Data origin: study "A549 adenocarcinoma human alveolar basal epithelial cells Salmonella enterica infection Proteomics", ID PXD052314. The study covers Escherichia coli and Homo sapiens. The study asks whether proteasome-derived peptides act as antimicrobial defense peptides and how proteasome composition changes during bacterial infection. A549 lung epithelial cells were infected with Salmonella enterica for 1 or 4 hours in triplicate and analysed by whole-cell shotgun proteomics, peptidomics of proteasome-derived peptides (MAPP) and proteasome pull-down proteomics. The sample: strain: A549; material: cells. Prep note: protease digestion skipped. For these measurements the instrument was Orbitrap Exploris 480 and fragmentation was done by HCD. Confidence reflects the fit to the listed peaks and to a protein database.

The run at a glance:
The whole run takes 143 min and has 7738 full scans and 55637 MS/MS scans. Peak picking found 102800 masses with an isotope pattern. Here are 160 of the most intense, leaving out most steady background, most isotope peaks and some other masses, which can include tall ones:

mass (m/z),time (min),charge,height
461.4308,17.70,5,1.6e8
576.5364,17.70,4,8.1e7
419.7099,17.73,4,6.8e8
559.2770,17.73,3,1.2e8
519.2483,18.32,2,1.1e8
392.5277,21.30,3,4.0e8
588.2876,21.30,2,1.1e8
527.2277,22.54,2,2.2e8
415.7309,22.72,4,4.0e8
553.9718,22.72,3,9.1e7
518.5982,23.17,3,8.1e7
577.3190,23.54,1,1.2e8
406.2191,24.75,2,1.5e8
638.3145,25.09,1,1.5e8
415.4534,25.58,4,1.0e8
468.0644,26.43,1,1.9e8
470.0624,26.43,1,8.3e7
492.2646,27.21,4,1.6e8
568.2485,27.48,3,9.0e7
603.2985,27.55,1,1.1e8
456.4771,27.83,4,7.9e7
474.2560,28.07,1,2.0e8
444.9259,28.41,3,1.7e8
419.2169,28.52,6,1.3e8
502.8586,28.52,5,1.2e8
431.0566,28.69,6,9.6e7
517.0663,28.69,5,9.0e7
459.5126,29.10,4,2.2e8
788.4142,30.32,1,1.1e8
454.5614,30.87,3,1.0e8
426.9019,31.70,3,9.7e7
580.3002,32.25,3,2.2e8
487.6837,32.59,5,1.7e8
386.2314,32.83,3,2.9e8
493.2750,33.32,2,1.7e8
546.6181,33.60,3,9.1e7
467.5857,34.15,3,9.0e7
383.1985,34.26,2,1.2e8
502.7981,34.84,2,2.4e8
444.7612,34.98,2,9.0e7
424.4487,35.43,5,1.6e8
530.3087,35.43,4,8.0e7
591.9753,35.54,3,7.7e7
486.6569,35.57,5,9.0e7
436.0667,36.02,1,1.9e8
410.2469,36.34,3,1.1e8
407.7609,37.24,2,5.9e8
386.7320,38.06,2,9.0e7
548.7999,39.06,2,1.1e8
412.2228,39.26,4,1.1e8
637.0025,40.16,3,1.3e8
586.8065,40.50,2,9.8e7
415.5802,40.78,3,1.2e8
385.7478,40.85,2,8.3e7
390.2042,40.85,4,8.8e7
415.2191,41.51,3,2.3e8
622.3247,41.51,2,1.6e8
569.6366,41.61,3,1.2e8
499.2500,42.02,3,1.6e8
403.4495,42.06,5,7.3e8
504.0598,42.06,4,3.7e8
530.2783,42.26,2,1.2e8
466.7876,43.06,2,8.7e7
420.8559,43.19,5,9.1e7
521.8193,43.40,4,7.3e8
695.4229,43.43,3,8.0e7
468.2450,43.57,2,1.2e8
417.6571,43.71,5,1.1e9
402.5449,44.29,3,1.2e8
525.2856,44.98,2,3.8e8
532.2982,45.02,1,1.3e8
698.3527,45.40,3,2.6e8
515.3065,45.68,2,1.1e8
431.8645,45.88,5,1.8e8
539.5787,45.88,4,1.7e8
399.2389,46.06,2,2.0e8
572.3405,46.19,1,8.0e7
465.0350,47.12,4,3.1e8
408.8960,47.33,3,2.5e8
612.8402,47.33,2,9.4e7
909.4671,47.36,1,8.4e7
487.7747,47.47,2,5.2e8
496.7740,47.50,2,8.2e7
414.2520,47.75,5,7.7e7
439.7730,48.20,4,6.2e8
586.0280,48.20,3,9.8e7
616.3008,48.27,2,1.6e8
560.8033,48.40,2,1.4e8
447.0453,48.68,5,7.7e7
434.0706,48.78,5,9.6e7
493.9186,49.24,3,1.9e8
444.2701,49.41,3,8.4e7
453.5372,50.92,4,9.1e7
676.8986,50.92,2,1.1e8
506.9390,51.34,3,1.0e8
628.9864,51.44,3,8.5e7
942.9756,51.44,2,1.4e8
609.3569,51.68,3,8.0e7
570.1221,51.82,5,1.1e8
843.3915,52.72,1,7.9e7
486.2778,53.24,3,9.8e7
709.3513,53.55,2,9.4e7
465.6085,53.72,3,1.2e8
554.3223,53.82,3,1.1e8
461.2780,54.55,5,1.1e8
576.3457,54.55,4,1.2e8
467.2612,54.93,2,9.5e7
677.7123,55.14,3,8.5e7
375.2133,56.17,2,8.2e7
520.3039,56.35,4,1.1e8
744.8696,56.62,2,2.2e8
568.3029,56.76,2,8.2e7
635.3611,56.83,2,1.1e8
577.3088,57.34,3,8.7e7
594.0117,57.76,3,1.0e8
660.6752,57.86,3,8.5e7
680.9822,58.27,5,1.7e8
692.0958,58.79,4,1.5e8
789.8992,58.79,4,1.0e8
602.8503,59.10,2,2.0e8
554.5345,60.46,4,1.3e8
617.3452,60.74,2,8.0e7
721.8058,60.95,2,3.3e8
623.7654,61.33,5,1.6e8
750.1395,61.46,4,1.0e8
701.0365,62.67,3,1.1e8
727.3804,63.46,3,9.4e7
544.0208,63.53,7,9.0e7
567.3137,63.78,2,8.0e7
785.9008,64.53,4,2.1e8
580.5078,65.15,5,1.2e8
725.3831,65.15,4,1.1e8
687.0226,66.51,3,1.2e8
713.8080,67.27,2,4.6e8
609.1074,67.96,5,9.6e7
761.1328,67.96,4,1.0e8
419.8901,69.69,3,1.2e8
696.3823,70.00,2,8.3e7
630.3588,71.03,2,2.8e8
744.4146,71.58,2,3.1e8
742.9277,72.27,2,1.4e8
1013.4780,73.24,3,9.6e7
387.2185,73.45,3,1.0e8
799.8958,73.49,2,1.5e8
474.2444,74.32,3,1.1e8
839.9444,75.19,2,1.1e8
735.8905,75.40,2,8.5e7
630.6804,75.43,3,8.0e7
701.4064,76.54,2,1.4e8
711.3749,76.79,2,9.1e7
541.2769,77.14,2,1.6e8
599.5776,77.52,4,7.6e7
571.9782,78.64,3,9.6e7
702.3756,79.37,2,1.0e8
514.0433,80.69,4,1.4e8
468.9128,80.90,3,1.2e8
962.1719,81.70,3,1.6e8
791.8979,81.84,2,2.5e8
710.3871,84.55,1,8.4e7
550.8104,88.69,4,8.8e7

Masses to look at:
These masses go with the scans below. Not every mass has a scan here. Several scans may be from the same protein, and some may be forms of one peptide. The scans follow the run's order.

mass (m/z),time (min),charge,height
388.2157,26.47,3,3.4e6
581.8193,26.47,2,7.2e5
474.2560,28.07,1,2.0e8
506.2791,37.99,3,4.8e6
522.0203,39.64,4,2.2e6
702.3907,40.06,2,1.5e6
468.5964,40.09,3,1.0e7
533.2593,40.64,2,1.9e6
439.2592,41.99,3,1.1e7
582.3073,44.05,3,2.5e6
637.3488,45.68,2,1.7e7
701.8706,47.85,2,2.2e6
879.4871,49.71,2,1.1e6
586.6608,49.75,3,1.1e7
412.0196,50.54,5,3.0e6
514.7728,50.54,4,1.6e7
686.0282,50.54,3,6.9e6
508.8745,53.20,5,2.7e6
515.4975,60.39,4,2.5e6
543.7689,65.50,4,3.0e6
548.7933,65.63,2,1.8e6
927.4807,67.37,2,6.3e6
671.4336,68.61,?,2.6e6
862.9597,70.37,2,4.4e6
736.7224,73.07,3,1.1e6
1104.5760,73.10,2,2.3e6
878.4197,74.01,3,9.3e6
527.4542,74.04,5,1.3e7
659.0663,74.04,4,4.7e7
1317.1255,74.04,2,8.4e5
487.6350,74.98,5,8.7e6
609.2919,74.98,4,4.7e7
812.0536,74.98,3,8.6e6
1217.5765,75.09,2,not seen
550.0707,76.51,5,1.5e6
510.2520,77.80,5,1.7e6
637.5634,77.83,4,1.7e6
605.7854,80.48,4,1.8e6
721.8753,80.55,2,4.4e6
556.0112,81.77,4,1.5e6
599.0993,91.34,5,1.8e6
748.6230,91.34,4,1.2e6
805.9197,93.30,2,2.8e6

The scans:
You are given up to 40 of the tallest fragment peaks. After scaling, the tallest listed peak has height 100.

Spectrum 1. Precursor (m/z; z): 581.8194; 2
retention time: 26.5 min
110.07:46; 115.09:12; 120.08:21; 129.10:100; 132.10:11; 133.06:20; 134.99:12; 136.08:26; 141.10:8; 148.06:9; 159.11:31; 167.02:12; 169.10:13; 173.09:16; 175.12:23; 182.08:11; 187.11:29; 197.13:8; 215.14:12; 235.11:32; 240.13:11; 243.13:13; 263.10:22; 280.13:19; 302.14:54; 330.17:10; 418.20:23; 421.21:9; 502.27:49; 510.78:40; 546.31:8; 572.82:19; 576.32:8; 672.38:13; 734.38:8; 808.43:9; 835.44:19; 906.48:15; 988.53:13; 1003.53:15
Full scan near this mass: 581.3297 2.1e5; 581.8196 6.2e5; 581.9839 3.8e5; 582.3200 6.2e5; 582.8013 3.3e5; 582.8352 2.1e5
Assigned peaks:
ion	m/z
y1	175.12
y9^2	510.78
b3	240.13
b10	988.53
y6-17	672.38
y7-17	835.44
y8-17	906.48
y9-17	1003.53
y9-17^2	502.27
a2	115.09
p-18^2	572.82
imm. Y	136.08
Proposed sequence: AAPAYSRALSR 0.90
From: Heat shock protein beta-1 (HSPB1, P04792)

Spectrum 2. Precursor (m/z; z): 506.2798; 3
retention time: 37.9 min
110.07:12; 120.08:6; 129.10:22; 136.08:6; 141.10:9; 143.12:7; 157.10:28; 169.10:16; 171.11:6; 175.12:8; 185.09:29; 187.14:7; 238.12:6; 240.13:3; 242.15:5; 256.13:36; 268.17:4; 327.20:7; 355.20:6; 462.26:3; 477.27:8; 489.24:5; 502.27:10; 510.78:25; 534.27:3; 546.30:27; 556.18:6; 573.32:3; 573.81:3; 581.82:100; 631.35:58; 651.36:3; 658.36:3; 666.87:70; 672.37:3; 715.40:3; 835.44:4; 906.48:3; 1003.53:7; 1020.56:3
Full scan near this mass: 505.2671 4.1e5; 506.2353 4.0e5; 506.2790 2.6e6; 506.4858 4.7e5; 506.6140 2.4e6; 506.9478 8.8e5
Assigned peaks:
ion	m/z
y1	175.12
y8^2	462.26
y9	1020.56
y9^2	510.78
y10^2	546.30
y11^2	581.82
y12^2	631.35
y13^2	666.87
y14^2	715.40
y14^3	477.27
b2	185.09
b3	256.13
b4	355.20
y6-17	672.37
y7-17	835.44
y8-17	906.48
y9-17	1003.53
y9-17^2	502.27
y13-17^2	658.36
b3-18	238.12
a2	157.10
a4	327.20
internal PA-28	141.10
internal AV-28	143.12
internal PA	169.10
internal AV	171.11
internal AAP	240.13
internal AVA	242.15
internal PAV	268.17
imm. Y	136.08
Proposed sequence: SPAVAAPAYSRALSR 0.99
From: Heat shock protein beta-1 (HSPB1, P04792)

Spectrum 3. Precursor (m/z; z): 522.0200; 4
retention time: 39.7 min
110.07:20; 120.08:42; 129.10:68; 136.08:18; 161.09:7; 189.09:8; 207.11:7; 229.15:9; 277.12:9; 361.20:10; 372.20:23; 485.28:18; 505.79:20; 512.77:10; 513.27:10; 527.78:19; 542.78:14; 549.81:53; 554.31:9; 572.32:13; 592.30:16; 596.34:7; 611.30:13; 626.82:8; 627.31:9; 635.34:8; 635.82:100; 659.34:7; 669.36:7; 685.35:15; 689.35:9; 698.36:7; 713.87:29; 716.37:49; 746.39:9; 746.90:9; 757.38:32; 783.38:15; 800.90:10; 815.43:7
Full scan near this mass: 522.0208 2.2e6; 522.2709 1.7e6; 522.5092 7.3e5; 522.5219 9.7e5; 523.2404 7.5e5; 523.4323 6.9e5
Assigned peaks:
ion	m/z
y2	361.20
y8^2	527.78
y9^2	592.30
y10^2	635.82
y11^2	685.35
y12^2	713.87
y13^2	757.38
y14^2	800.90
b3	372.20
b4	485.28
b5	572.32
b6	659.34
b7	716.37
b8	815.43
y10-18^2	626.82
y10-17^2	627.31
b5-18	554.31
b7-18	698.36
imm. H	110.07
Proposed sequence: SRQLSSGVSEIRHTADRW 0.99
From: Heat shock protein beta-1 (HSPB1, P04792)

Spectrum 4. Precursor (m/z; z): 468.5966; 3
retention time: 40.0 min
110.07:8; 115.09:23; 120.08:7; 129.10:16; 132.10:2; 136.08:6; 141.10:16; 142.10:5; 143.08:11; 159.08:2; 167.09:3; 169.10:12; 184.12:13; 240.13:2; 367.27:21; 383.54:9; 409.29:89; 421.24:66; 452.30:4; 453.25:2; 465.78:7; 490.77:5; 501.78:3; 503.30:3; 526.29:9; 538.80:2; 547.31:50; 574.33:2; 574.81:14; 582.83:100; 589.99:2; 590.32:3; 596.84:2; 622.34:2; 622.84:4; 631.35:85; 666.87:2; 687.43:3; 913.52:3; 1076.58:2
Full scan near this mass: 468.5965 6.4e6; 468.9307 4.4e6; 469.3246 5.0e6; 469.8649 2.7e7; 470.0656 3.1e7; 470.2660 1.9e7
Assigned peaks:
ion	m/z
y1	132.10
y4	503.30
y8^2	465.78
y9^2	547.31
y10^2	582.83
y11^2	631.35
y11^3	421.24
y12^2	666.87
b2	143.08
b3	240.13
y8-17	913.52
y9-17	1076.58
y9-17^2	538.80
y11-18^2	622.34
y11-17^2	622.84
a2	115.09
internal AP-28	141.10
internal AP	169.10
imm. Y	136.08
Proposed sequence: AAPAYSRALSRQL 0.99
From: Heat shock protein beta-1 (HSPB1, P04792)

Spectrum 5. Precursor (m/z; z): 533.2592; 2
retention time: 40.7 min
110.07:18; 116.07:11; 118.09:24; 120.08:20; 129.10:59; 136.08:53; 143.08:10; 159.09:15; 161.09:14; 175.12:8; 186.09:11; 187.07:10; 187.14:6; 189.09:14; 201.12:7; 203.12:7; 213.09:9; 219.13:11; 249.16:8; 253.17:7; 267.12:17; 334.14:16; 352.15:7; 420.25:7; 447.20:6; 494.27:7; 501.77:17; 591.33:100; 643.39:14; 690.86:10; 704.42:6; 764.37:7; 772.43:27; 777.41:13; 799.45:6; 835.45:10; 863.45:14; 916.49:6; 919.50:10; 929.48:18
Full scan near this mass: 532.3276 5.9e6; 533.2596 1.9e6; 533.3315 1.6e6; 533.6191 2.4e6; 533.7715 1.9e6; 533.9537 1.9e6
Assigned peaks:
ion	m/z
y1	175.12
y4	494.27
y5	591.33
y6	777.41
imm. Y	136.08
imm. W	159.09
Proposed sequence: GGSSWPGYVR 0.90
From: Heat shock protein beta-1 (HSPB1, P04792)

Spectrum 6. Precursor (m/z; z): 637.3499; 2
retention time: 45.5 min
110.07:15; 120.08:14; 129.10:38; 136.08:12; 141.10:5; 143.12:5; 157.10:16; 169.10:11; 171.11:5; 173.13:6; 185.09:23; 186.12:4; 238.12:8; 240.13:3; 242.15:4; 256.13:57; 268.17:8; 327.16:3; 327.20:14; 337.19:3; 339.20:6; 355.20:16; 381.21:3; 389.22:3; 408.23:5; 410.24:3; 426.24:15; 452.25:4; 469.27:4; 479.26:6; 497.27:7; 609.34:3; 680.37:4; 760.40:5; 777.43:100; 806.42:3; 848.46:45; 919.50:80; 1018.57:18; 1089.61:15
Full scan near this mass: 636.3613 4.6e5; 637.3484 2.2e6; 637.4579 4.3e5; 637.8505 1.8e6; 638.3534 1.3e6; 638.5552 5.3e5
Relative to scan 2, the neutral mass is about 243.13 Da lighter. The peaks in common include scan 2's b2, b3 and b4. Shifted by that mass, divided by the ion's charge: that scan's y9 to 777.43 (y7 here), y9^2 to 389.22 (y7^2 here).
Assigned peaks:
ion	m/z
y5	609.34
y6	680.37
y7	777.43
y7^2	389.22
y8	848.46
y9	919.50
y10	1018.57
y11	1089.61
b2	185.09
b3	256.13
b4	355.20
b5	426.24
b6	497.27
y7-17	760.40
b3-18	238.12
b4-18	337.19
b5-18	408.23
b6-18	479.26
a2	157.10
a4	327.20
internal PA-28	141.10
internal AV-28	143.12
internal PA	169.10
internal AV	171.11
internal AAP	240.13
internal AVA	242.15
internal PAV	268.17
internal PAVA	339.20
internal PAVAA	410.24
imm. Y	136.08
Proposed sequence: SPAVAAPAYSRAL 0.99
From: Heat shock protein beta-1 (HSPB1, P04792)

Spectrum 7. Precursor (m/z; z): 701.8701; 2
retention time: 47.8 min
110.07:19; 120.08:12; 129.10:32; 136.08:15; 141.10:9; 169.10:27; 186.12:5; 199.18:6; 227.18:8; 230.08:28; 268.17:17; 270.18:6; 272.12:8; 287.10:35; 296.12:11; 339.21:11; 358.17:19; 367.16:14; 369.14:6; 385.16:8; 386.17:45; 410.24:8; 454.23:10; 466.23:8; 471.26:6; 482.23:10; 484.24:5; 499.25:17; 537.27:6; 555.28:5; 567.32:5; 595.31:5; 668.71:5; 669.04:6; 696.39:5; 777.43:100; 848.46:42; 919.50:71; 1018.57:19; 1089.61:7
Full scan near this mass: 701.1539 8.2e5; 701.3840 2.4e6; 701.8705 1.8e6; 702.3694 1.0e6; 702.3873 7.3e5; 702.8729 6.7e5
Compared with scan 6, the neutral mass is about 129.04 Da heavier. The peaks in common include scan 6's y7, y8, y9, y10 and y11. Shifted by that mass: that scan's b4 to 484.24 (b5 here), b5 to 555.28 (b6 here).
Assigned peaks:
ion	m/z
y7	777.43
y8	848.46
y9	919.50
y10	1018.57
y11	1089.61
b5	484.24
b6	555.28
b3-18	296.12
b4-18	367.16
b5-18	466.23
b6-18	537.27
internal PA-28	141.10
internal PA	169.10
internal PAV	268.17
internal PAVA	339.21
internal PAVAA	410.24
imm. Y	136.08
Proposed sequence: ESPAVAAPAYSRAL 0.90
From: Heat shock protein beta-1 (HSPB1, P04792)

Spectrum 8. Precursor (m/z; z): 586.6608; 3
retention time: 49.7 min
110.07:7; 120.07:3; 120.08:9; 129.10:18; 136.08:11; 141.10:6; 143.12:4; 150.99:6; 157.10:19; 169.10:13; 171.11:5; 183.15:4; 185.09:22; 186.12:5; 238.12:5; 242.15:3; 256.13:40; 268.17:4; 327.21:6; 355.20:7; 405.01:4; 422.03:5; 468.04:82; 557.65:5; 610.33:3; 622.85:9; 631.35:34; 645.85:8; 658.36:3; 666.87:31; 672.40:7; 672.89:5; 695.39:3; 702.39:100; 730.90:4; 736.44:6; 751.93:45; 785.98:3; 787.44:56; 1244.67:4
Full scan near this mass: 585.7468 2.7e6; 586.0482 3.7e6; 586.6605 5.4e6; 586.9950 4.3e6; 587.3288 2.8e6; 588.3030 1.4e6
Relative to scan 2, this peptide measures about 241.14 Da heavier. Shared peaks include scan 2's b2, b3 and b4. Moved by the same mass, divided by the ion's charge: that scan's y9^2 to 631.35 (y11^2 here), y10^2 to 666.87 (y12^2 here), y11^2 to 702.39 (y13^2 here), y12^2 to 751.93 (y14^2 here), y13^2 to 787.44 (y15^2 here).
Assigned peaks:
ion	m/z
y11^2	631.35
y12^2	666.87
y13^2	702.39
y14^2	751.93
y15^2	787.44
y16^3	557.65
b2	185.09
b3	256.13
b4	355.20
y2-18	242.15
y11-17	1244.67
y12-17^2	658.36
b3-18	238.12
a2	157.10
a4	327.21
internal PA-28	141.10
internal AV-28	143.12
internal PA	169.10
internal AV	171.11
internal PAV	268.17
imm. Y	136.08
Proposed sequence: SPAVAAPAYSRALSRQL 0.90
From: Heat shock protein beta-1 (HSPB1, P04792)

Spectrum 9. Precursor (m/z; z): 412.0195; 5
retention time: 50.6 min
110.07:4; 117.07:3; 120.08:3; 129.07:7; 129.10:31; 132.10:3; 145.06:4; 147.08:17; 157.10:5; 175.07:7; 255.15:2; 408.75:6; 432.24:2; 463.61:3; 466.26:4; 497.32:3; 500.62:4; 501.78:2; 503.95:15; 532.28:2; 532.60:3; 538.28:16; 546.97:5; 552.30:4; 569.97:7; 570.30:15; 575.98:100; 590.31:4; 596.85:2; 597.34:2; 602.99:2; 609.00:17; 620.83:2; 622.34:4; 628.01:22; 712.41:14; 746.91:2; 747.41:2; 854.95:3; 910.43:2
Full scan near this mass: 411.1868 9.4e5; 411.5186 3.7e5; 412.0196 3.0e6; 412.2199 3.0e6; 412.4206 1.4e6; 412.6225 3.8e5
Assigned peaks:
ion	m/z
y1	132.10
y6^2	408.75
y7^2	466.26
y8^2	501.78
y9^2	552.30
y10^2	620.83
y12^3	503.95
y13^3	546.97
y14^3	575.98
y15^3	609.00
y16^3	628.01
b2	175.07
y12-17^2	746.91
y14-17^2	854.95
a2	147.08
internal SG-28	117.07
internal GV-28	129.10
internal SG	145.06
internal GV	157.10
imm. H	110.07
y12-17^2+i	747.41
Proposed sequence: SSGVSEIRHTADRWRVSL 0.99
From: Heat shock protein beta-1 (HSPB1, P04792)

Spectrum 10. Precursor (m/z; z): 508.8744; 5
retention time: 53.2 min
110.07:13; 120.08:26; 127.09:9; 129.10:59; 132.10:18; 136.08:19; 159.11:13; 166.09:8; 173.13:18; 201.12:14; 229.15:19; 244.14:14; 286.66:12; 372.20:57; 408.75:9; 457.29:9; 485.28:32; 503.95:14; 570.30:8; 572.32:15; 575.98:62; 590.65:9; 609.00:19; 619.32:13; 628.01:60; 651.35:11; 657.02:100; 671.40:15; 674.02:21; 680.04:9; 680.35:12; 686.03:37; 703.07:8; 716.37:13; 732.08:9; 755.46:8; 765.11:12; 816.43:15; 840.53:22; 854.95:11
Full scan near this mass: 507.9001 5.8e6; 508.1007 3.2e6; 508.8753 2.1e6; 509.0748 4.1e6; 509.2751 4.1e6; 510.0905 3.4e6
Against scan 3, the neutral mass is about 455.28 Da heavier. Shared peaks include that scan's b3, b4, b5 and b7.
Assigned peaks:
ion	m/z
y1	132.10
y6^2	408.75
y12^3	503.95
y14^3	575.98
y15^3	609.00
y16^3	628.01
y17^3	657.02
y18^3	686.03
b2	244.14
b3	372.20
b4	485.28
b5	572.32
b5^2	286.66
b7	716.37
y2-18	201.12
y14-17^2	854.95
a4	457.29
imm. H	110.07
Proposed sequence: SRQLSSGVSEIRHTADRWRVSL 0.90
From: Heat shock protein beta-1 (HSPB1, P04792)

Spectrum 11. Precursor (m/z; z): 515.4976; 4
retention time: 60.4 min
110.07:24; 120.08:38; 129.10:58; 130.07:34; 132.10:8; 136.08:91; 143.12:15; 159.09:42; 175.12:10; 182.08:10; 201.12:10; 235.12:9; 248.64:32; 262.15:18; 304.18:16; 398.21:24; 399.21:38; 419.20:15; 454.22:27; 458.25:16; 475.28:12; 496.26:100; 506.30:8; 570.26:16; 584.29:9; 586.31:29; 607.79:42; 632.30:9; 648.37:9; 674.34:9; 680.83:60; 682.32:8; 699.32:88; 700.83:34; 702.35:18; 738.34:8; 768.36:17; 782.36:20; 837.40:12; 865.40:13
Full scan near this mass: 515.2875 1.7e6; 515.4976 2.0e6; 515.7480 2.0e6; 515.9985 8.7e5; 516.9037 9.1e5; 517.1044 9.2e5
Assigned peaks:
ion	m/z
y1	175.12
y2	262.15
y3	399.21
y4	496.26
y4^2	248.64
y9^2	632.30
y10^2	680.83
y10^3	454.22
y11^2	738.34
b4	398.21
b5	584.29
b6	699.32
b10^2	607.79
b11^2	700.83
b12^2	782.36
internal PH	235.12
internal FR	304.18
internal FRD	419.20
internal PFRDWY	865.40
imm. H	110.07
imm. F	120.08
imm. Y	136.08
imm. W	159.09
Proposed sequence: RGPSWDPFRDWYPHSR 0.99
From: Heat shock protein beta-1 (HSPB1, P04792)

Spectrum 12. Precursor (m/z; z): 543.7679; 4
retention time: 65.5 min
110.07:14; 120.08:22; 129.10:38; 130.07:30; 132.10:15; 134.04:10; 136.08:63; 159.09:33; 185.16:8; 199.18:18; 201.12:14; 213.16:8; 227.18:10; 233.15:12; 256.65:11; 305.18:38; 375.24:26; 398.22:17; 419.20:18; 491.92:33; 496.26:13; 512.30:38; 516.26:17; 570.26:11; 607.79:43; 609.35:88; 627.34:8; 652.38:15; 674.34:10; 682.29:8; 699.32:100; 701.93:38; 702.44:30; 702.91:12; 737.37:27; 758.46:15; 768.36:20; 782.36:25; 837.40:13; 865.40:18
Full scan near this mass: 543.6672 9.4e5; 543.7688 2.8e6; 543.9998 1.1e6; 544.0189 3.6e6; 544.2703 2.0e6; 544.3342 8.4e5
Against scan 11, this peptide measures about 113.08 Da heavier. Shared peaks include that scan's b4, b6, b10^2 and b12^2. Shifted by that mass, divided by the ion's charge: that scan's y2 to 375.24 (y3 here), y3 to 512.30 (y4 here), y4 to 609.35 (y5 here), y4^2 to 305.18 (y5^2 here), y10^2 to 737.37 (y11^2 here).
Assigned peaks:
ion	m/z
y1	132.10
y3	375.24
y4	512.30
y4^2	256.65
y5	609.35
y5^2	305.18
y11^2	737.37
y11^3	491.92
b4	398.22
b6	699.32
b10^2	607.79
b12^2	782.36
b6-17	682.29
internal FRD	419.20
internal DPFR	516.26
internal PFRDWY	865.40
imm. H	110.07
imm. F	120.08
imm. Y	136.08
imm. W	159.09
Proposed sequence: RGPSWDPFRDWYPHSRL 0.90
From: Heat shock protein beta-1 (HSPB1, P04792)

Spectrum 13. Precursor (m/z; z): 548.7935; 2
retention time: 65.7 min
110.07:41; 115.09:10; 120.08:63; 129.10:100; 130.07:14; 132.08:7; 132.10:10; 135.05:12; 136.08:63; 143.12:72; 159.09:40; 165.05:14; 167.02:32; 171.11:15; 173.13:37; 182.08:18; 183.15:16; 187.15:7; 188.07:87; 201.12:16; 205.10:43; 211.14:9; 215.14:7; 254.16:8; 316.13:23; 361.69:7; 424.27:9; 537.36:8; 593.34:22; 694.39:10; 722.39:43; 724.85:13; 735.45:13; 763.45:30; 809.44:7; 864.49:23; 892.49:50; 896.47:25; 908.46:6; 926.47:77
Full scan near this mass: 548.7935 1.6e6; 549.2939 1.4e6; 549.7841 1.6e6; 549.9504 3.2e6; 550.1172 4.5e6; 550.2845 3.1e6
Assigned peaks:
ion	m/z
y1	205.10
y7	926.47
b2	171.11
b4	424.27
b5	537.36
b7	763.45
b8	892.49
y2-18	316.13
y7-18	908.46
a2	143.12
a7	735.45
a8	864.49
internal PRLPE	593.34
internal PRLPEE	722.39
imm. W	159.09
Proposed sequence: GLPRLPEEW 0.95
From: Heat shock protein beta-1 (HSPB1, P04792)

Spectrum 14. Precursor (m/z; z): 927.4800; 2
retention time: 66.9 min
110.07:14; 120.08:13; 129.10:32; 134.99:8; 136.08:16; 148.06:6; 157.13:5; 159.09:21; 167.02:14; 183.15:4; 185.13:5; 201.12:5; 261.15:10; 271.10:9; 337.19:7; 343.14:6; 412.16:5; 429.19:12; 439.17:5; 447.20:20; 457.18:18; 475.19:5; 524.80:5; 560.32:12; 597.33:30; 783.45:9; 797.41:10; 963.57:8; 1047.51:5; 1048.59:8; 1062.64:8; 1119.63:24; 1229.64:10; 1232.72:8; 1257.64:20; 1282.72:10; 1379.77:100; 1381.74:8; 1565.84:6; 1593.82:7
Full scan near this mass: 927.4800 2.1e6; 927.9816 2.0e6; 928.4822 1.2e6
Compared with scan 5, this peptide measures about 788.44 Da heavier. Moved by the same mass: that scan's y1 to 963.57 (y9 here), y4 to 1282.72 (y12 here), y5 to 1379.77 (y13 here).
Assigned peaks:
ion	m/z
y1	148.06
y2	261.15
y6	597.33
y9	963.57
y10	1062.64
y12	1282.72
y13	1379.77
b5	475.19
b10	1047.51
b12	1257.64
b16	1593.82
b16^2	797.41
b4-18	271.10
b5-18	457.18
a5	447.20
a12	1229.64
a16	1565.84
internal AI-28	157.13
internal AI	185.13
internal PPAA	337.19
imm. Y	136.08
imm. W	159.09
Proposed sequence: GGSSWPGYVRPLPPAAIE 0.99
From: Heat shock protein beta-1 (HSPB1, P04792)

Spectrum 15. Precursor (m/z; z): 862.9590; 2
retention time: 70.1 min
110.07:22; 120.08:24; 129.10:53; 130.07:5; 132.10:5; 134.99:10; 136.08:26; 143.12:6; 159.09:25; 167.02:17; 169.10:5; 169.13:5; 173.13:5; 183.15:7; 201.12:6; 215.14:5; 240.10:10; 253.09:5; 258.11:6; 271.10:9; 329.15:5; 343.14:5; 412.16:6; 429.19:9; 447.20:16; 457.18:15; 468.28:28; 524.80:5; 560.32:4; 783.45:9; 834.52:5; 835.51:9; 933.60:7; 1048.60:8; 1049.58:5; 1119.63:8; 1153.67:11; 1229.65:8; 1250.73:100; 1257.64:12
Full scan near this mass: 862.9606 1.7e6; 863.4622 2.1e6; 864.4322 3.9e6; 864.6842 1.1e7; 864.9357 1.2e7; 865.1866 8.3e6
Compared with scan 14, this peptide measures about 129.04 Da lighter. Recurring here: scan 14's b12. Moved by the same mass: scan 14's y2 to 132.10 (y1 here), y6 to 468.28 (y5 here), y9 to 834.52 (y8 here), y12 to 1153.67 (y11 here), y13 to 1250.73 (y12 here).
Assigned peaks:
ion	m/z
y1	132.10
y5	468.28
y8	834.52
y11	1153.67
y12	1250.73
b12	1257.64
b4-18	271.10
b5-18	457.18
a12	1229.65
internal PA	169.10
imm. Y	136.08
imm. W	159.09
Proposed sequence: GGSSWPGYVRPLPPAAI 0.90
From: Heat shock protein beta-1 (HSPB1, P04792)

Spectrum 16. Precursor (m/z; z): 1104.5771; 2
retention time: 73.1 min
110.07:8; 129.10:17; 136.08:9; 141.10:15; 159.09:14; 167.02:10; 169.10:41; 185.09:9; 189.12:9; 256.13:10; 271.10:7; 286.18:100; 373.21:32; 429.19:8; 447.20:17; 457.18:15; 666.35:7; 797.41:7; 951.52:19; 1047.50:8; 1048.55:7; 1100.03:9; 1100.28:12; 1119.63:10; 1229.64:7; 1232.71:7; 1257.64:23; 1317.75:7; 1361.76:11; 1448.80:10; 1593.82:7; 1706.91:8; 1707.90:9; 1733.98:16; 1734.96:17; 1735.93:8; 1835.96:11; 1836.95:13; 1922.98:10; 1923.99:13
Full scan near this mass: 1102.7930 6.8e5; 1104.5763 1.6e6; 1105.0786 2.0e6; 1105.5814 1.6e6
Relative to scan 14, the neutral mass is about 354.19 Da heavier. Recurring here: that scan's b10, b12, b16 and b16^2. Moved by the same mass: scan 14's y6 to 951.52 (y10 here), y9 to 1317.75 (y13 here), y13 to 1733.98 (y17 here).
Assigned peaks:
ion	m/z
y2	189.12
y3	286.18
y4	373.21
y10	951.52
y13	1317.75
y17	1733.98
b10	1047.50
b12	1257.64
b16	1593.82
b16^2	797.41
b17	1706.91
b18	1835.96
b19	1922.98
b4-18	271.10
b5-18	457.18
a12	1229.64
internal PA-28	141.10
internal PA	169.10
internal SP	185.09
internal SPA	256.13
imm. Y	136.08
imm. W	159.09
b18+i	1836.95
b19+i	1923.99
Proposed sequence: GGSSWPGYVRPLPPAAIESPAV 0.90
From: Heat shock protein beta-1 (HSPB1, P04792)

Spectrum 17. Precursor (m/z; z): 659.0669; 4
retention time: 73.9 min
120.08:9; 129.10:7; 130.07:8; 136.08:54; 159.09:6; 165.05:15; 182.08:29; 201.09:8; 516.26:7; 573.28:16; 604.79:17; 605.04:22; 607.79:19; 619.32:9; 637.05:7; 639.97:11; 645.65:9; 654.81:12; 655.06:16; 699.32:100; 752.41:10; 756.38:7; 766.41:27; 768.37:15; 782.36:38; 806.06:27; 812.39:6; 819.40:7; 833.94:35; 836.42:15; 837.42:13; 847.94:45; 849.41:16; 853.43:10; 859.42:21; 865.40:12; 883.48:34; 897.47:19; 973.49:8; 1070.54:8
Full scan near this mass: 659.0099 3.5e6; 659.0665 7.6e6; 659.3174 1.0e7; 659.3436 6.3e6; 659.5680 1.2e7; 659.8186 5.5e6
Compared with scan 12, this peptide measures about 461.20 Da heavier. Recurring here: scan 12's b6, b10^2 and b12^2. Shifted by that mass, divided by the ion's charge: scan 12's y3 to 836.42 (y7 here), y4 to 973.49 (y8 here), y5 to 1070.54 (y9 here), y11^3 to 645.65 (y15^3 here).
Assigned peaks:
ion	m/z
y7	836.42
y8	973.49
y9	1070.54
y15^3	645.65
b6	699.32
b10^2	607.79
b12^2	782.36
b19^3	806.06
y2-17	201.09
y7-17	819.40
p-17^4	654.81
internal DPFR	516.26
internal PFRDWY	865.40
imm. F	120.08
imm. Y	136.08
imm. W	159.09
p-17^4+i	655.06
Proposed sequence: RGPSWDPFRDWYPHSRLFDQA 0.90
From: Heat shock protein beta-1 (HSPB1, P04792)

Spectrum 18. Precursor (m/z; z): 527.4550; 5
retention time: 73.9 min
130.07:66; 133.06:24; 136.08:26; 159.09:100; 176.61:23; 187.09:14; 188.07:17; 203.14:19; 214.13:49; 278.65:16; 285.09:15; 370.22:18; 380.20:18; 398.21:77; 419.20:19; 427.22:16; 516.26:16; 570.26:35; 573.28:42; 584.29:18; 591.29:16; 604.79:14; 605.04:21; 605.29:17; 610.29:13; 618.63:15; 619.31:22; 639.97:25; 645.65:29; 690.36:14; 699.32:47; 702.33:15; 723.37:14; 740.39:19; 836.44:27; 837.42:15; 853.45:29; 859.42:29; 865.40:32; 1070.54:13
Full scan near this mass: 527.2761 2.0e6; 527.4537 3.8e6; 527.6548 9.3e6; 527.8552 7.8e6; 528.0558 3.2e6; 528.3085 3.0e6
The same neutral mass as scan 17, at another charge and at about the same time. Recurring here: scan 17's b6, y9 and y15^3.
Assigned peaks:
ion	m/z
y9	1070.54
y15^3	645.65
b2	214.13
b4	398.21
b5	584.29
b6	699.32
b4-18	380.20
a4	370.22
internal FRD	419.20
internal DPFR	516.26
internal PFRDW	702.33
internal PFRDWY	865.40
imm. Y	136.08
imm. W	159.09
Proposed sequence: RGPSWDPFRDWYPHSRLFDQA 0.90
From: Heat shock protein beta-1 (HSPB1, P04792)

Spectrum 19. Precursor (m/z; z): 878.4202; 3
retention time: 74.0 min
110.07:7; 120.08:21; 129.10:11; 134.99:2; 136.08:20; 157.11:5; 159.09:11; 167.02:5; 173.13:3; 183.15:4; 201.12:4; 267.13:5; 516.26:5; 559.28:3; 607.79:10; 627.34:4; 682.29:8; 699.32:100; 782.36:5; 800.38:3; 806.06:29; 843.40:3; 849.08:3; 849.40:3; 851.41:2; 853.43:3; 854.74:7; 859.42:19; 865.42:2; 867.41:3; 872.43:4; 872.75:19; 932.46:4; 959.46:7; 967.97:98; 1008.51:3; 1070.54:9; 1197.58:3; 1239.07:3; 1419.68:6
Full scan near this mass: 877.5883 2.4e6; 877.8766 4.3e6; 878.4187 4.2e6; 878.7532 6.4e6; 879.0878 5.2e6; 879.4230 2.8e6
The same neutral mass as scan 17, at another charge and at about the same time. Recurring here: that scan's b6, b10^2, b12^2 and y9.
Assigned peaks:
ion	m/z
y9	1070.54
y11	1419.68
y15^2	967.97
y20^2	1239.07
b6	699.32
b10^2	607.79
b12^2	782.36
y15-17^2	959.46
b6-17	682.29
p-17^3	872.75
internal DPFR	516.26
imm. H	110.07
imm. F	120.08
imm. Y	136.08
imm. W	159.09
Proposed sequence: RGPSWDPFRDWYPHSRLFDQA 0.60
From: Heat shock protein beta-1 (HSPB1, P04792), if the peptide is right

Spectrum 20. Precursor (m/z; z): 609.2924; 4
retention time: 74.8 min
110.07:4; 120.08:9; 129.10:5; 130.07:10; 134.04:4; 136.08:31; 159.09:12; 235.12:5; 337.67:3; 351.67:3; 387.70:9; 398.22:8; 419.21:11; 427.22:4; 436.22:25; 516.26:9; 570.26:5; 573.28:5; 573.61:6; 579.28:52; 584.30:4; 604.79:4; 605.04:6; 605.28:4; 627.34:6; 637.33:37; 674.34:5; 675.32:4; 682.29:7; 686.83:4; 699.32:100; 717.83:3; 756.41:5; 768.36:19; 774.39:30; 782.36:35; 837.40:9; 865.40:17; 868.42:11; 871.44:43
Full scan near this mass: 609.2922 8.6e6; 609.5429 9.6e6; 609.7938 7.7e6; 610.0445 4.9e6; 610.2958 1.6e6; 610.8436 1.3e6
Relative to scan 17, the neutral mass is about 199.10 Da lighter. Shared peaks include that scan's b6 and b12^2. Shifted by that mass, divided by the ion's charge: scan 17's y7 to 637.33 (y5 here), y8 to 774.39 (y6 here), y9 to 871.44 (y7 here), y15^3 to 579.28 (y13^3 here).
Assigned peaks:
ion	m/z
y1	134.04
y5	637.33
y6	774.39
y6^2	387.70
y7	871.44
y7^2	436.22
y13^2	868.42
y13^3	579.28
y18^4	570.26
b4	398.22
b5	584.30
b6	699.32
b12^2	782.36
y7-18^2	427.22
b6-17	682.29
p-18^4	604.79
internal PH	235.12
internal FRD	419.21
internal DPFR	516.26
internal FRDW	605.28
internal PFRDWY	865.40
imm. H	110.07
imm. F	120.08
imm. Y	136.08
imm. W	159.09
p-18^4+i	605.04
Proposed sequence: RGPSWDPFRDWYPHSRLFD 0.90
From: Heat shock protein beta-1 (HSPB1, P04792)

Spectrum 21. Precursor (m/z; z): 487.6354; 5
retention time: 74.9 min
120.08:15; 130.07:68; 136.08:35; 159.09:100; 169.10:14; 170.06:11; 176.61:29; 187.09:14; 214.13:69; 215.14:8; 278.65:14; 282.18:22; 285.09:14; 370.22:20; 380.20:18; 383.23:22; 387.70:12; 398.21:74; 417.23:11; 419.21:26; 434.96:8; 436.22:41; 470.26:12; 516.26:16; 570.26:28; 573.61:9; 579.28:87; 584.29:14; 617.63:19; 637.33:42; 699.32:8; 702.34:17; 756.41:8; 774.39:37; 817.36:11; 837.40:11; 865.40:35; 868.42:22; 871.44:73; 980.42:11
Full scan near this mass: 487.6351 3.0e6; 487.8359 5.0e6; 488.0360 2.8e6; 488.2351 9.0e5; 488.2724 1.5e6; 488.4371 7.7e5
Same neutral mass as scan 20, at another charge and at about the same time. Shared peaks include scan 20's b6, y5, y6, y6^2, y7, y7^2, y13^2 and y13^3.
Assigned peaks:
ion	m/z
y5	637.33
y6	774.39
y6^2	387.70
y7	871.44
y7^2	436.22
y13^2	868.42
y13^3	579.28
y14^3	617.63
b2	214.13
b4	398.21
b5	584.29
b6	699.32
b4-18	380.20
a4	370.22
internal FRD	419.21
internal DPFR	516.26
internal PFRDW	702.34
internal PFRDWY	865.40
imm. F	120.08
imm. Y	136.08
imm. W	159.09
Proposed sequence: RGPSWDPFRDWYPHSRLFD 0.90
From: Heat shock protein beta-1 (HSPB1, P04792)

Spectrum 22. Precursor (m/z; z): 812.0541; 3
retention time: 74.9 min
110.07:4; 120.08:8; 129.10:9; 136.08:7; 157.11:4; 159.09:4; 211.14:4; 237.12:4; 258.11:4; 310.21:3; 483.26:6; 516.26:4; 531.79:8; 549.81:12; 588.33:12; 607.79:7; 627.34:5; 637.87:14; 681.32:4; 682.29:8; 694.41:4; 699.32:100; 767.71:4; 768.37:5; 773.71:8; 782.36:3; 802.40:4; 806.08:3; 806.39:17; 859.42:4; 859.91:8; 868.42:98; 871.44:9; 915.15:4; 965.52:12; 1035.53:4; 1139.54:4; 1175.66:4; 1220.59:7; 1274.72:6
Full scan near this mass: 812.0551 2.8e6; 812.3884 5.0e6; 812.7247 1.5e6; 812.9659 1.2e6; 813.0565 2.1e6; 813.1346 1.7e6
The same neutral mass as scan 20, at another charge and at about the same time. Recurring here: that scan's b6, b12^2, y7 and y13^2.
Assigned peaks:
ion	m/z
y7	871.44
y9	1220.59
y13^2	868.42
y18^2	1139.54
b6	699.32
b10^2	607.79
b12^2	782.36
y13-18^2	859.42
y13-17^2	859.91
b6-17	682.29
p-17^3	806.39
internal DPFR	516.26
imm. H	110.07
imm. F	120.08
imm. Y	136.08
imm. W	159.09
Proposed sequence: RGPSWDPFRDWYPHSRLFD 0.60
From: Heat shock protein beta-1 (HSPB1, P04792), if the peptide is right

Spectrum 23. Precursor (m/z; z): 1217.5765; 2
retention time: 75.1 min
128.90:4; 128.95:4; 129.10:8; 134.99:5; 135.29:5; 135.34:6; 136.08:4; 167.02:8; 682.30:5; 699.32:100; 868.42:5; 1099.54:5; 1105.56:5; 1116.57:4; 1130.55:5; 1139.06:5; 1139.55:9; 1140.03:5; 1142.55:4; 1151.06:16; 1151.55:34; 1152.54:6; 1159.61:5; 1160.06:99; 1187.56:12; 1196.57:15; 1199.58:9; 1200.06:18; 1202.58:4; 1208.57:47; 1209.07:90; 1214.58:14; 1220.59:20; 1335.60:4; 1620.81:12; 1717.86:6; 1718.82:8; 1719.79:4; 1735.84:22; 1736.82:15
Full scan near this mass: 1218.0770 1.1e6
Assigned peaks:
ion	m/z
y9	1220.59
y10	1335.60
y13	1735.84
y13^2	868.42
y18^2	1139.55
b6	699.32
b9	1099.54
b10	1214.58
b18^2	1151.06
y9-18	1202.58
y13-18	1717.86
y13-17	1718.82
b6-17	682.30
b10-18	1196.57
b18-17^2	1142.55
p-18^2	1208.57
p-17^2	1209.07
imm. Y	136.08
b18^2+i	1151.55
Proposed sequence: RGPSWDPFRDWYPHSRLFD 0.90
From: Heat shock protein beta-1 (HSPB1, P04792)

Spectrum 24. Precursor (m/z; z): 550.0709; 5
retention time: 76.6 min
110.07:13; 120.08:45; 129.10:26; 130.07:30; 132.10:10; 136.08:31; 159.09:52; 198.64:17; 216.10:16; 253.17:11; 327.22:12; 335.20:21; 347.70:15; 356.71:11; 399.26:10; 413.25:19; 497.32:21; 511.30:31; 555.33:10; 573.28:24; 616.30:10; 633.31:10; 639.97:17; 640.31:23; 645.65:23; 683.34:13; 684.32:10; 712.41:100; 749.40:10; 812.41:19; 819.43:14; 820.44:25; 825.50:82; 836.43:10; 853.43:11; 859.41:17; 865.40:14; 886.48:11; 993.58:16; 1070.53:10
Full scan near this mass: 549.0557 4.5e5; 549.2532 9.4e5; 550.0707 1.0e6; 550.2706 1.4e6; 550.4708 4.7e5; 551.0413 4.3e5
Relative to scan 18, the neutral mass is about 113.08 Da heavier. Shared peaks include scan 18's y9 and y15^3. Moved by the same mass: scan 18's b2 to 327.22 (b3 here), b4 to 511.30 (b5 here), b6 to 812.41 (b7 here).
Assigned peaks:
ion	m/z
y6	749.40
y7	836.43
y9	1070.53
y15^3	645.65
b3	327.22
b5	511.30
b7	812.41
b2-17	253.17
internal PFRDWY	865.40
imm. H	110.07
imm. F	120.08
imm. Y	136.08
imm. W	159.09
Proposed sequence: LRGPSWDPFRDWYPHSRLFDQA 0.90
From: Heat shock protein beta-1 (HSPB1, P04792)

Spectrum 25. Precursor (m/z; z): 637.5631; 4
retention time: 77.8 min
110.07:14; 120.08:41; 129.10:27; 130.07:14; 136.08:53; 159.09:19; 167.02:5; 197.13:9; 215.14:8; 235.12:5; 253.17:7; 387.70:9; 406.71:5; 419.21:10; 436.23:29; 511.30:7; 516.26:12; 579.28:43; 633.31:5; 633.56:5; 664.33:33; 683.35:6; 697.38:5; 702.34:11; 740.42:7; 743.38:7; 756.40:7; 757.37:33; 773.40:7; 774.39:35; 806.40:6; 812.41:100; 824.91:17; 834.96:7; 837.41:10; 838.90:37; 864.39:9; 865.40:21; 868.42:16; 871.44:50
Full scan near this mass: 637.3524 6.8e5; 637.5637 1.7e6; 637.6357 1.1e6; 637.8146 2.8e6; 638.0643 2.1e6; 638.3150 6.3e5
Compared with scan 21, the neutral mass is about 113.08 Da heavier. The peaks in common include scan 21's y6, y6^2, y7, y7^2, y13^2 and y13^3. Moved by the same mass: that scan's b4 to 511.30 (b5 here), b5 to 697.38 (b6 here), b6 to 812.41 (b7 here).
Assigned peaks:
ion	m/z
y6	774.39
y6^2	387.70
y7	871.44
y7^2	436.23
y13^2	868.42
y13^3	579.28
b5	511.30
b6	697.38
b7	812.41
b7^2	406.71
b11^2	664.33
b12^2	757.37
b13^2	838.90
b2-17	253.17
p-17^4	633.31
internal PH	235.12
internal FRD	419.21
internal DPFR	516.26
internal PFRDW	702.34
internal PFRDWY	865.40
imm. H	110.07
imm. F	120.08
imm. Y	136.08
imm. W	159.09
p-17^4+i	633.56
Proposed sequence: LRGPSWDPFRDWYPHSRLFD 0.90
From: Heat shock protein beta-1 (HSPB1, P04792)

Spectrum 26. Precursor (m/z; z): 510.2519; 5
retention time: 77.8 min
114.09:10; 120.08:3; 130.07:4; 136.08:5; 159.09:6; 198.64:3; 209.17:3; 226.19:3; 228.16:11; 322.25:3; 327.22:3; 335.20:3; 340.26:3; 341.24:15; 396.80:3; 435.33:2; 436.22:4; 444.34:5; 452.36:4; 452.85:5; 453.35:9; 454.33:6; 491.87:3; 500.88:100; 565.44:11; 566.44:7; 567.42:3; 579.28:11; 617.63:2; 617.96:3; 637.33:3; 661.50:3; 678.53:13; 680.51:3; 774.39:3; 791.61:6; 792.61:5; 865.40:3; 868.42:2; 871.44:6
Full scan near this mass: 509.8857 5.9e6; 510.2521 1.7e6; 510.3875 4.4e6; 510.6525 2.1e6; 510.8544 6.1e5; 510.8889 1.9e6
Same neutral mass as scan 25, in a different charge state and at about the same time. Recurring here: scan 25's y6, y7, y7^2, y13^2 and y13^3.
Assigned peaks:
ion	m/z
y5	637.33
y6	774.39
y7	871.44
y7^2	436.22
y13^2	868.42
y13^3	579.28
y14^3	617.63
b3	327.22
imm. F	120.08
imm. Y	136.08
imm. W	159.09
y14^3+i	617.96
Proposed sequence: LRGPSWDPFRDWYPHSRLFD 0.90
From: Heat shock protein beta-1 (HSPB1, P04792)

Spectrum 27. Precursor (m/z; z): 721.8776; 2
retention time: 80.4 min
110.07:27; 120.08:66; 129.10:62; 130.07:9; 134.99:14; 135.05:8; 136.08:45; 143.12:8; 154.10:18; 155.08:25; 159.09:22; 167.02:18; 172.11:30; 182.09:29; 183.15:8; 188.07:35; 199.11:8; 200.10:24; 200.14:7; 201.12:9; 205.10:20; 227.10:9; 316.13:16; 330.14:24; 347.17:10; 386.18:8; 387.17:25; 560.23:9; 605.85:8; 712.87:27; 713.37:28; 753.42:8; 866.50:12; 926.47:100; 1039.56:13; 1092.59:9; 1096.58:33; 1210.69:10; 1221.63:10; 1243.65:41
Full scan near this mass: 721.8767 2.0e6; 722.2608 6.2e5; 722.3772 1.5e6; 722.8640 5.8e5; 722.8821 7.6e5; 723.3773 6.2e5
Assigned peaks:
ion	m/z
y1	205.10
y4	560.23
y7	926.47
y8	1039.56
y9	1096.58
y10	1243.65
b2	200.10
b3	347.17
y2-18	316.13
b2-18	182.09
b3-17	330.14
b4-18	386.18
b4-17	387.17
b10-17	1092.59
b11-17	1221.63
a2	172.11
p-18^2	712.87
internal PE-28	199.11
internal PE	227.10
imm. F	120.08
imm. W	159.09
p-18^2+i	713.37
Proposed sequence: QAFGLPRLPEEW 0.99
From: Heat shock protein beta-1 (HSPB1, P04792)

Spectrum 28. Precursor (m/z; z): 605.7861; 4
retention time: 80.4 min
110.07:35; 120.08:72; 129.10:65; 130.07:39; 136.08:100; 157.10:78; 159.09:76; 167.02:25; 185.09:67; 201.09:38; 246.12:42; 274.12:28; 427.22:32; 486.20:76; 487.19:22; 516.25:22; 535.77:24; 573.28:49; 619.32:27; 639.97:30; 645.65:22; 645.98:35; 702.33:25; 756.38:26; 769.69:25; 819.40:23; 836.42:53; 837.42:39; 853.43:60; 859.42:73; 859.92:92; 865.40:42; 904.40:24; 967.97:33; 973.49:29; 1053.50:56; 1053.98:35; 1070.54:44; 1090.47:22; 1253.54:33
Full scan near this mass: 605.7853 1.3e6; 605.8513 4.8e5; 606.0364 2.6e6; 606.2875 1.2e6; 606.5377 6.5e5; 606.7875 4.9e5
Relative to scan 17, this peptide measures about 213.12 Da lighter. The peaks in common include that scan's y7, y8, y9 and y15^3. Moved by the same mass: that scan's b6 to 486.20 (b4 here).
Assigned peaks:
ion	m/z
y7	836.42
y8	973.49
y9	1070.54
y9^2	535.77
y15^2	967.97
y15^3	645.65
b2	185.09
b4	486.20
y2-17	201.09
y7-17	819.40
a2	157.10
internal SW-28	246.12
internal SW	274.12
internal DPFR	516.25
internal PFRDW	702.33
internal PFRDWY	865.40
imm. H	110.07
imm. F	120.08
imm. Y	136.08
imm. W	159.09
y15^3+i	645.98
Proposed sequence: PSWDPFRDWYPHSRLFDQA 0.90
From: Heat shock protein beta-1 (HSPB1, P04792)

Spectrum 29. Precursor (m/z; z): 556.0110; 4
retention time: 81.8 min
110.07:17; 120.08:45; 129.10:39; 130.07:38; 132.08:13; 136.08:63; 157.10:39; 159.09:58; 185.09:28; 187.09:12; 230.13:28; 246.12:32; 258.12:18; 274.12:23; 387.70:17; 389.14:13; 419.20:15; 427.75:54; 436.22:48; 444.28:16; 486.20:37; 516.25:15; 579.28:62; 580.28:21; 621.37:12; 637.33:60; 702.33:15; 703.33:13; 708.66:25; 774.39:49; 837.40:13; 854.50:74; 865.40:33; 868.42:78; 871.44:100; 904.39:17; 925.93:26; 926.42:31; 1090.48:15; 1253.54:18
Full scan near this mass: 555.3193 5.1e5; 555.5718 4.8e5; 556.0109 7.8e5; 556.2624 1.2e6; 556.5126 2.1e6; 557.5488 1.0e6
Compared with scan 28, this peptide measures about 199.10 Da lighter. Recurring here: scan 28's b2 and b4. Shifted by that mass, divided by the ion's charge: scan 28's y7 to 637.33 (y5 here), y8 to 774.39 (y6 here), y9 to 871.44 (y7 here), y9^2 to 436.22 (y7^2 here), y15^2 to 868.42 (y13^2 here).
Assigned peaks:
ion	m/z
y5	637.33
y6	774.39
y6^2	387.70
y7	871.44
y7^2	436.22
y13^2	868.42
y13^3	579.28
y14^2	925.93
y16^3	708.66
b2	185.09
b4	486.20
a2	157.10
internal SW-28	246.12
internal SW	274.12
internal SWD	389.14
internal FRD	419.20
internal DPFR	516.25
internal PFRDW	702.33
internal PFRDWY	865.40
imm. H	110.07
imm. F	120.08
imm. Y	136.08
imm. W	159.09
Proposed sequence: PSWDPFRDWYPHSRLFD 0.90
From: Heat shock protein beta-1 (HSPB1, P04792)

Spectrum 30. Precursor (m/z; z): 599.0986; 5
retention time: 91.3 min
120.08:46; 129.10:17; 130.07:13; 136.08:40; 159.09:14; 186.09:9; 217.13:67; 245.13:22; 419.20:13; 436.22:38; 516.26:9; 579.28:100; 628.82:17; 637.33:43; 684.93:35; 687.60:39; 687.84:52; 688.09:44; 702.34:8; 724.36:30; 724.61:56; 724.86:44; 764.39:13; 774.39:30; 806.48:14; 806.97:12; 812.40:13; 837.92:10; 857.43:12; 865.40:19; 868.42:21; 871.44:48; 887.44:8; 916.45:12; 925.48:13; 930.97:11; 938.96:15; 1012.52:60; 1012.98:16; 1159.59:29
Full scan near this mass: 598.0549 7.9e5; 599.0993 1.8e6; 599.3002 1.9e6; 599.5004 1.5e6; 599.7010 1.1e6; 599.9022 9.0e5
Against scan 25, this peptide measures about 444.23 Da heavier. The peaks in common include scan 25's y6, y7, y7^2, y13^2 and y13^3. Moved by the same mass, divided by the ion's charge: scan 25's b7^2 to 628.82 (b11^2 here).
Assigned peaks:
ion	m/z
y5	637.33
y6	774.39
y7	871.44
y7^2	436.22
y13^2	868.42
y13^3	579.28
y21^3	887.44
y22^3	916.45
b2	245.13
b11^2	628.82
a2	217.13
internal FRD	419.20
internal DPFR	516.26
internal PFRDW	702.34
internal PFRDWY	865.40
imm. F	120.08
imm. Y	136.08
imm. W	159.09
Proposed sequence: PFSLLRGPSWDPFRDWYPHSRLFD 0.90
From: Heat shock protein beta-1 (HSPB1, P04792)

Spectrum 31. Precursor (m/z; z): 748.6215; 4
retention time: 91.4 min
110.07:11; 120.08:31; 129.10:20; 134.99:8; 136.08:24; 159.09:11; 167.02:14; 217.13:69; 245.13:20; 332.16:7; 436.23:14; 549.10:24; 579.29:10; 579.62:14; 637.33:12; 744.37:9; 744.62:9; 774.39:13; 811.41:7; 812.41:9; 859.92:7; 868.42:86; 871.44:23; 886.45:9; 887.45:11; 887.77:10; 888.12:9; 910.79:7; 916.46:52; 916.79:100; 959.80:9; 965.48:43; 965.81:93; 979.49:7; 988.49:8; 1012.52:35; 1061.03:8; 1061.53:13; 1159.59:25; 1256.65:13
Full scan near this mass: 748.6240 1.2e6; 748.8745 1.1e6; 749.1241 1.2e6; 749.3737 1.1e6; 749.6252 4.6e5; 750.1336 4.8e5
Same neutral mass as scan 30, at another charge and at about the same time. Shared peaks include scan 30's y5, y6, y7, y7^2, y13^2, y13^3, y21^3 and y22^3.
Assigned peaks:
ion	m/z
y5	637.33
y6	774.39
y7	871.44
y7^2	436.23
y13^2	868.42
y13^3	579.29
y21^3	887.45
y22^3	916.46
y23^3	965.48
b2	245.13
b3	332.16
b11	1256.65
b15^2	886.45
b16^2	979.49
b17^2	1061.03
a2	217.13
p-17^4	744.37
imm. H	110.07
imm. F	120.08
imm. Y	136.08
imm. W	159.09
y13^3+i	579.62
p-17^4+i	744.62
y22^3+i	916.79
y23^3+i	965.81
b17^2+i	1061.53
Proposed sequence: PFSLLRGPSWDPFRDWYPHSRLFD 0.90
From: Heat shock protein beta-1 (HSPB1, P04792)

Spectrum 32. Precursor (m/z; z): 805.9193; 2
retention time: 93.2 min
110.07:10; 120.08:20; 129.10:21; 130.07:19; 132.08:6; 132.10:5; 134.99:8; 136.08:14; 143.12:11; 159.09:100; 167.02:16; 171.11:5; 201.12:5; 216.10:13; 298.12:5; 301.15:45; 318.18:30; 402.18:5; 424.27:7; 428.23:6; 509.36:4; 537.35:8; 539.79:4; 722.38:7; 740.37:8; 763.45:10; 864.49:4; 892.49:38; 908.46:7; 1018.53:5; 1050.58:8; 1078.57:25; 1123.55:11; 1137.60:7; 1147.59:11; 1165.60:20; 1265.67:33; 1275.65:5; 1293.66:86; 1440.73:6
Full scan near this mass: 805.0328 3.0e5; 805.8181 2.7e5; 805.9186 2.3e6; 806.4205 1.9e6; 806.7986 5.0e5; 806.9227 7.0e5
Relative to scan 13, the neutral mass is about 514.25 Da heavier. The peaks in common include scan 13's b2, b4, b5, b7 and b8. Shifted by that mass: scan 13's y7 to 1440.73 (y11 here).
Assigned peaks:
ion	m/z
y1	132.10
y2	318.18
y11	1440.73
b2	171.11
b4	424.27
b5	537.35
b7	763.45
b8	892.49
b9	1078.57
b9^2	539.79
b10	1165.60
b11	1293.66
b12^2	740.37
y3-18	428.23
b10-18	1147.59
b11-18	1275.65
a2	143.12
a9	1050.58
a10	1137.60
a11	1265.67
internal SQ	216.10
internal WSQ	402.18
internal PRLPEE	722.38
imm. W	159.09
Proposed sequence: GLPRLPEEWSQWL 0.99
From: Heat shock protein beta-1 (HSPB1, P04792)

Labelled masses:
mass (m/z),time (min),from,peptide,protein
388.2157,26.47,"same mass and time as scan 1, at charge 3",AAPAYSRALSR,HSPB1
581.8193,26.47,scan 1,AAPAYSRALSR,HSPB1
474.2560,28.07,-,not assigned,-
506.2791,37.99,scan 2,SPAVAAPAYSRALSR,HSPB1
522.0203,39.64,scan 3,SRQLSSGVSEIRHTADRW,HSPB1
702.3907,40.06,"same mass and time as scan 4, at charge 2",AAPAYSRALSRQL,HSPB1
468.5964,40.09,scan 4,AAPAYSRALSRQL,HSPB1
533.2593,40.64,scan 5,GGSSWPGYVR,HSPB1
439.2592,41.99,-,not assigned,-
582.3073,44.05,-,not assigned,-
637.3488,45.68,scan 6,SPAVAAPAYSRAL,HSPB1
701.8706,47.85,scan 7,ESPAVAAPAYSRAL,HSPB1
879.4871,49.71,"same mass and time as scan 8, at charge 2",SPAVAAPAYSRALSRQL,HSPB1
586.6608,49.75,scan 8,SPAVAAPAYSRALSRQL,HSPB1
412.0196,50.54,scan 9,SSGVSEIRHTADRWRVSL,HSPB1
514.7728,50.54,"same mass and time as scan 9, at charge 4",SSGVSEIRHTADRWRVSL,HSPB1
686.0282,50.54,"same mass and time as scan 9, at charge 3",SSGVSEIRHTADRWRVSL,HSPB1
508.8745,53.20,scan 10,SRQLSSGVSEIRHTADRWRVSL,HSPB1
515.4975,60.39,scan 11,RGPSWDPFRDWYPHSR,HSPB1
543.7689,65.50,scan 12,RGPSWDPFRDWYPHSRL,HSPB1
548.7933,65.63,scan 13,GLPRLPEEW,HSPB1
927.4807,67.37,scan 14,GGSSWPGYVRPLPPAAIE,HSPB1
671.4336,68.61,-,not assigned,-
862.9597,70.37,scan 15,GGSSWPGYVRPLPPAAI,HSPB1
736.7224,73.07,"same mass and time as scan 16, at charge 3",GGSSWPGYVRPLPPAAIESPAV,HSPB1
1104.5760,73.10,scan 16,GGSSWPGYVRPLPPAAIESPAV,HSPB1
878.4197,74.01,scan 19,RGPSWDPFRDWYPHSRLFDQA (uncertain),"HSPB1, if the peptide is right"
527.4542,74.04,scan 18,RGPSWDPFRDWYPHSRLFDQA,HSPB1
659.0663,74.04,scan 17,RGPSWDPFRDWYPHSRLFDQA,HSPB1
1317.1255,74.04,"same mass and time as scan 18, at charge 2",RGPSWDPFRDWYPHSRLFDQA,HSPB1
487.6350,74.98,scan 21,RGPSWDPFRDWYPHSRLFD,HSPB1
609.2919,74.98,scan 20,RGPSWDPFRDWYPHSRLFD,HSPB1
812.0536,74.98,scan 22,RGPSWDPFRDWYPHSRLFD (uncertain),"HSPB1, if the peptide is right"
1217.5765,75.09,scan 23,RGPSWDPFRDWYPHSRLFD,HSPB1
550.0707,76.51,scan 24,LRGPSWDPFRDWYPHSRLFDQA,HSPB1
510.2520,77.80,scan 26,LRGPSWDPFRDWYPHSRLFD,HSPB1
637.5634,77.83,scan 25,LRGPSWDPFRDWYPHSRLFD,HSPB1
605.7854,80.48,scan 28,PSWDPFRDWYPHSRLFDQA,HSPB1
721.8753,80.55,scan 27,QAFGLPRLPEEW,HSPB1
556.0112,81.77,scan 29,PSWDPFRDWYPHSRLFD,HSPB1
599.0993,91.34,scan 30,PFSLLRGPSWDPFRDWYPHSRLFD,HSPB1
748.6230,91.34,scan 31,PFSLLRGPSWDPFRDWYPHSRLFD,HSPB1
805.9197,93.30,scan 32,GLPRLPEEWSQWL,HSPB1

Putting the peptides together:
- Scans 1, 2, 3, 4, 5, 6, 7, 8, 9, 10, 11, 12, 13, 14, 15, 16, 17, 18, 20, 21, 23, 24, 25, 26, 27, 28, 29, 30, 31 and 32: 25 peptides of Heat shock protein beta-1 (HSPB1, P04792). These scans cover residues 7-99 of its 205 residues. Scans 19 and 22 may belong here too.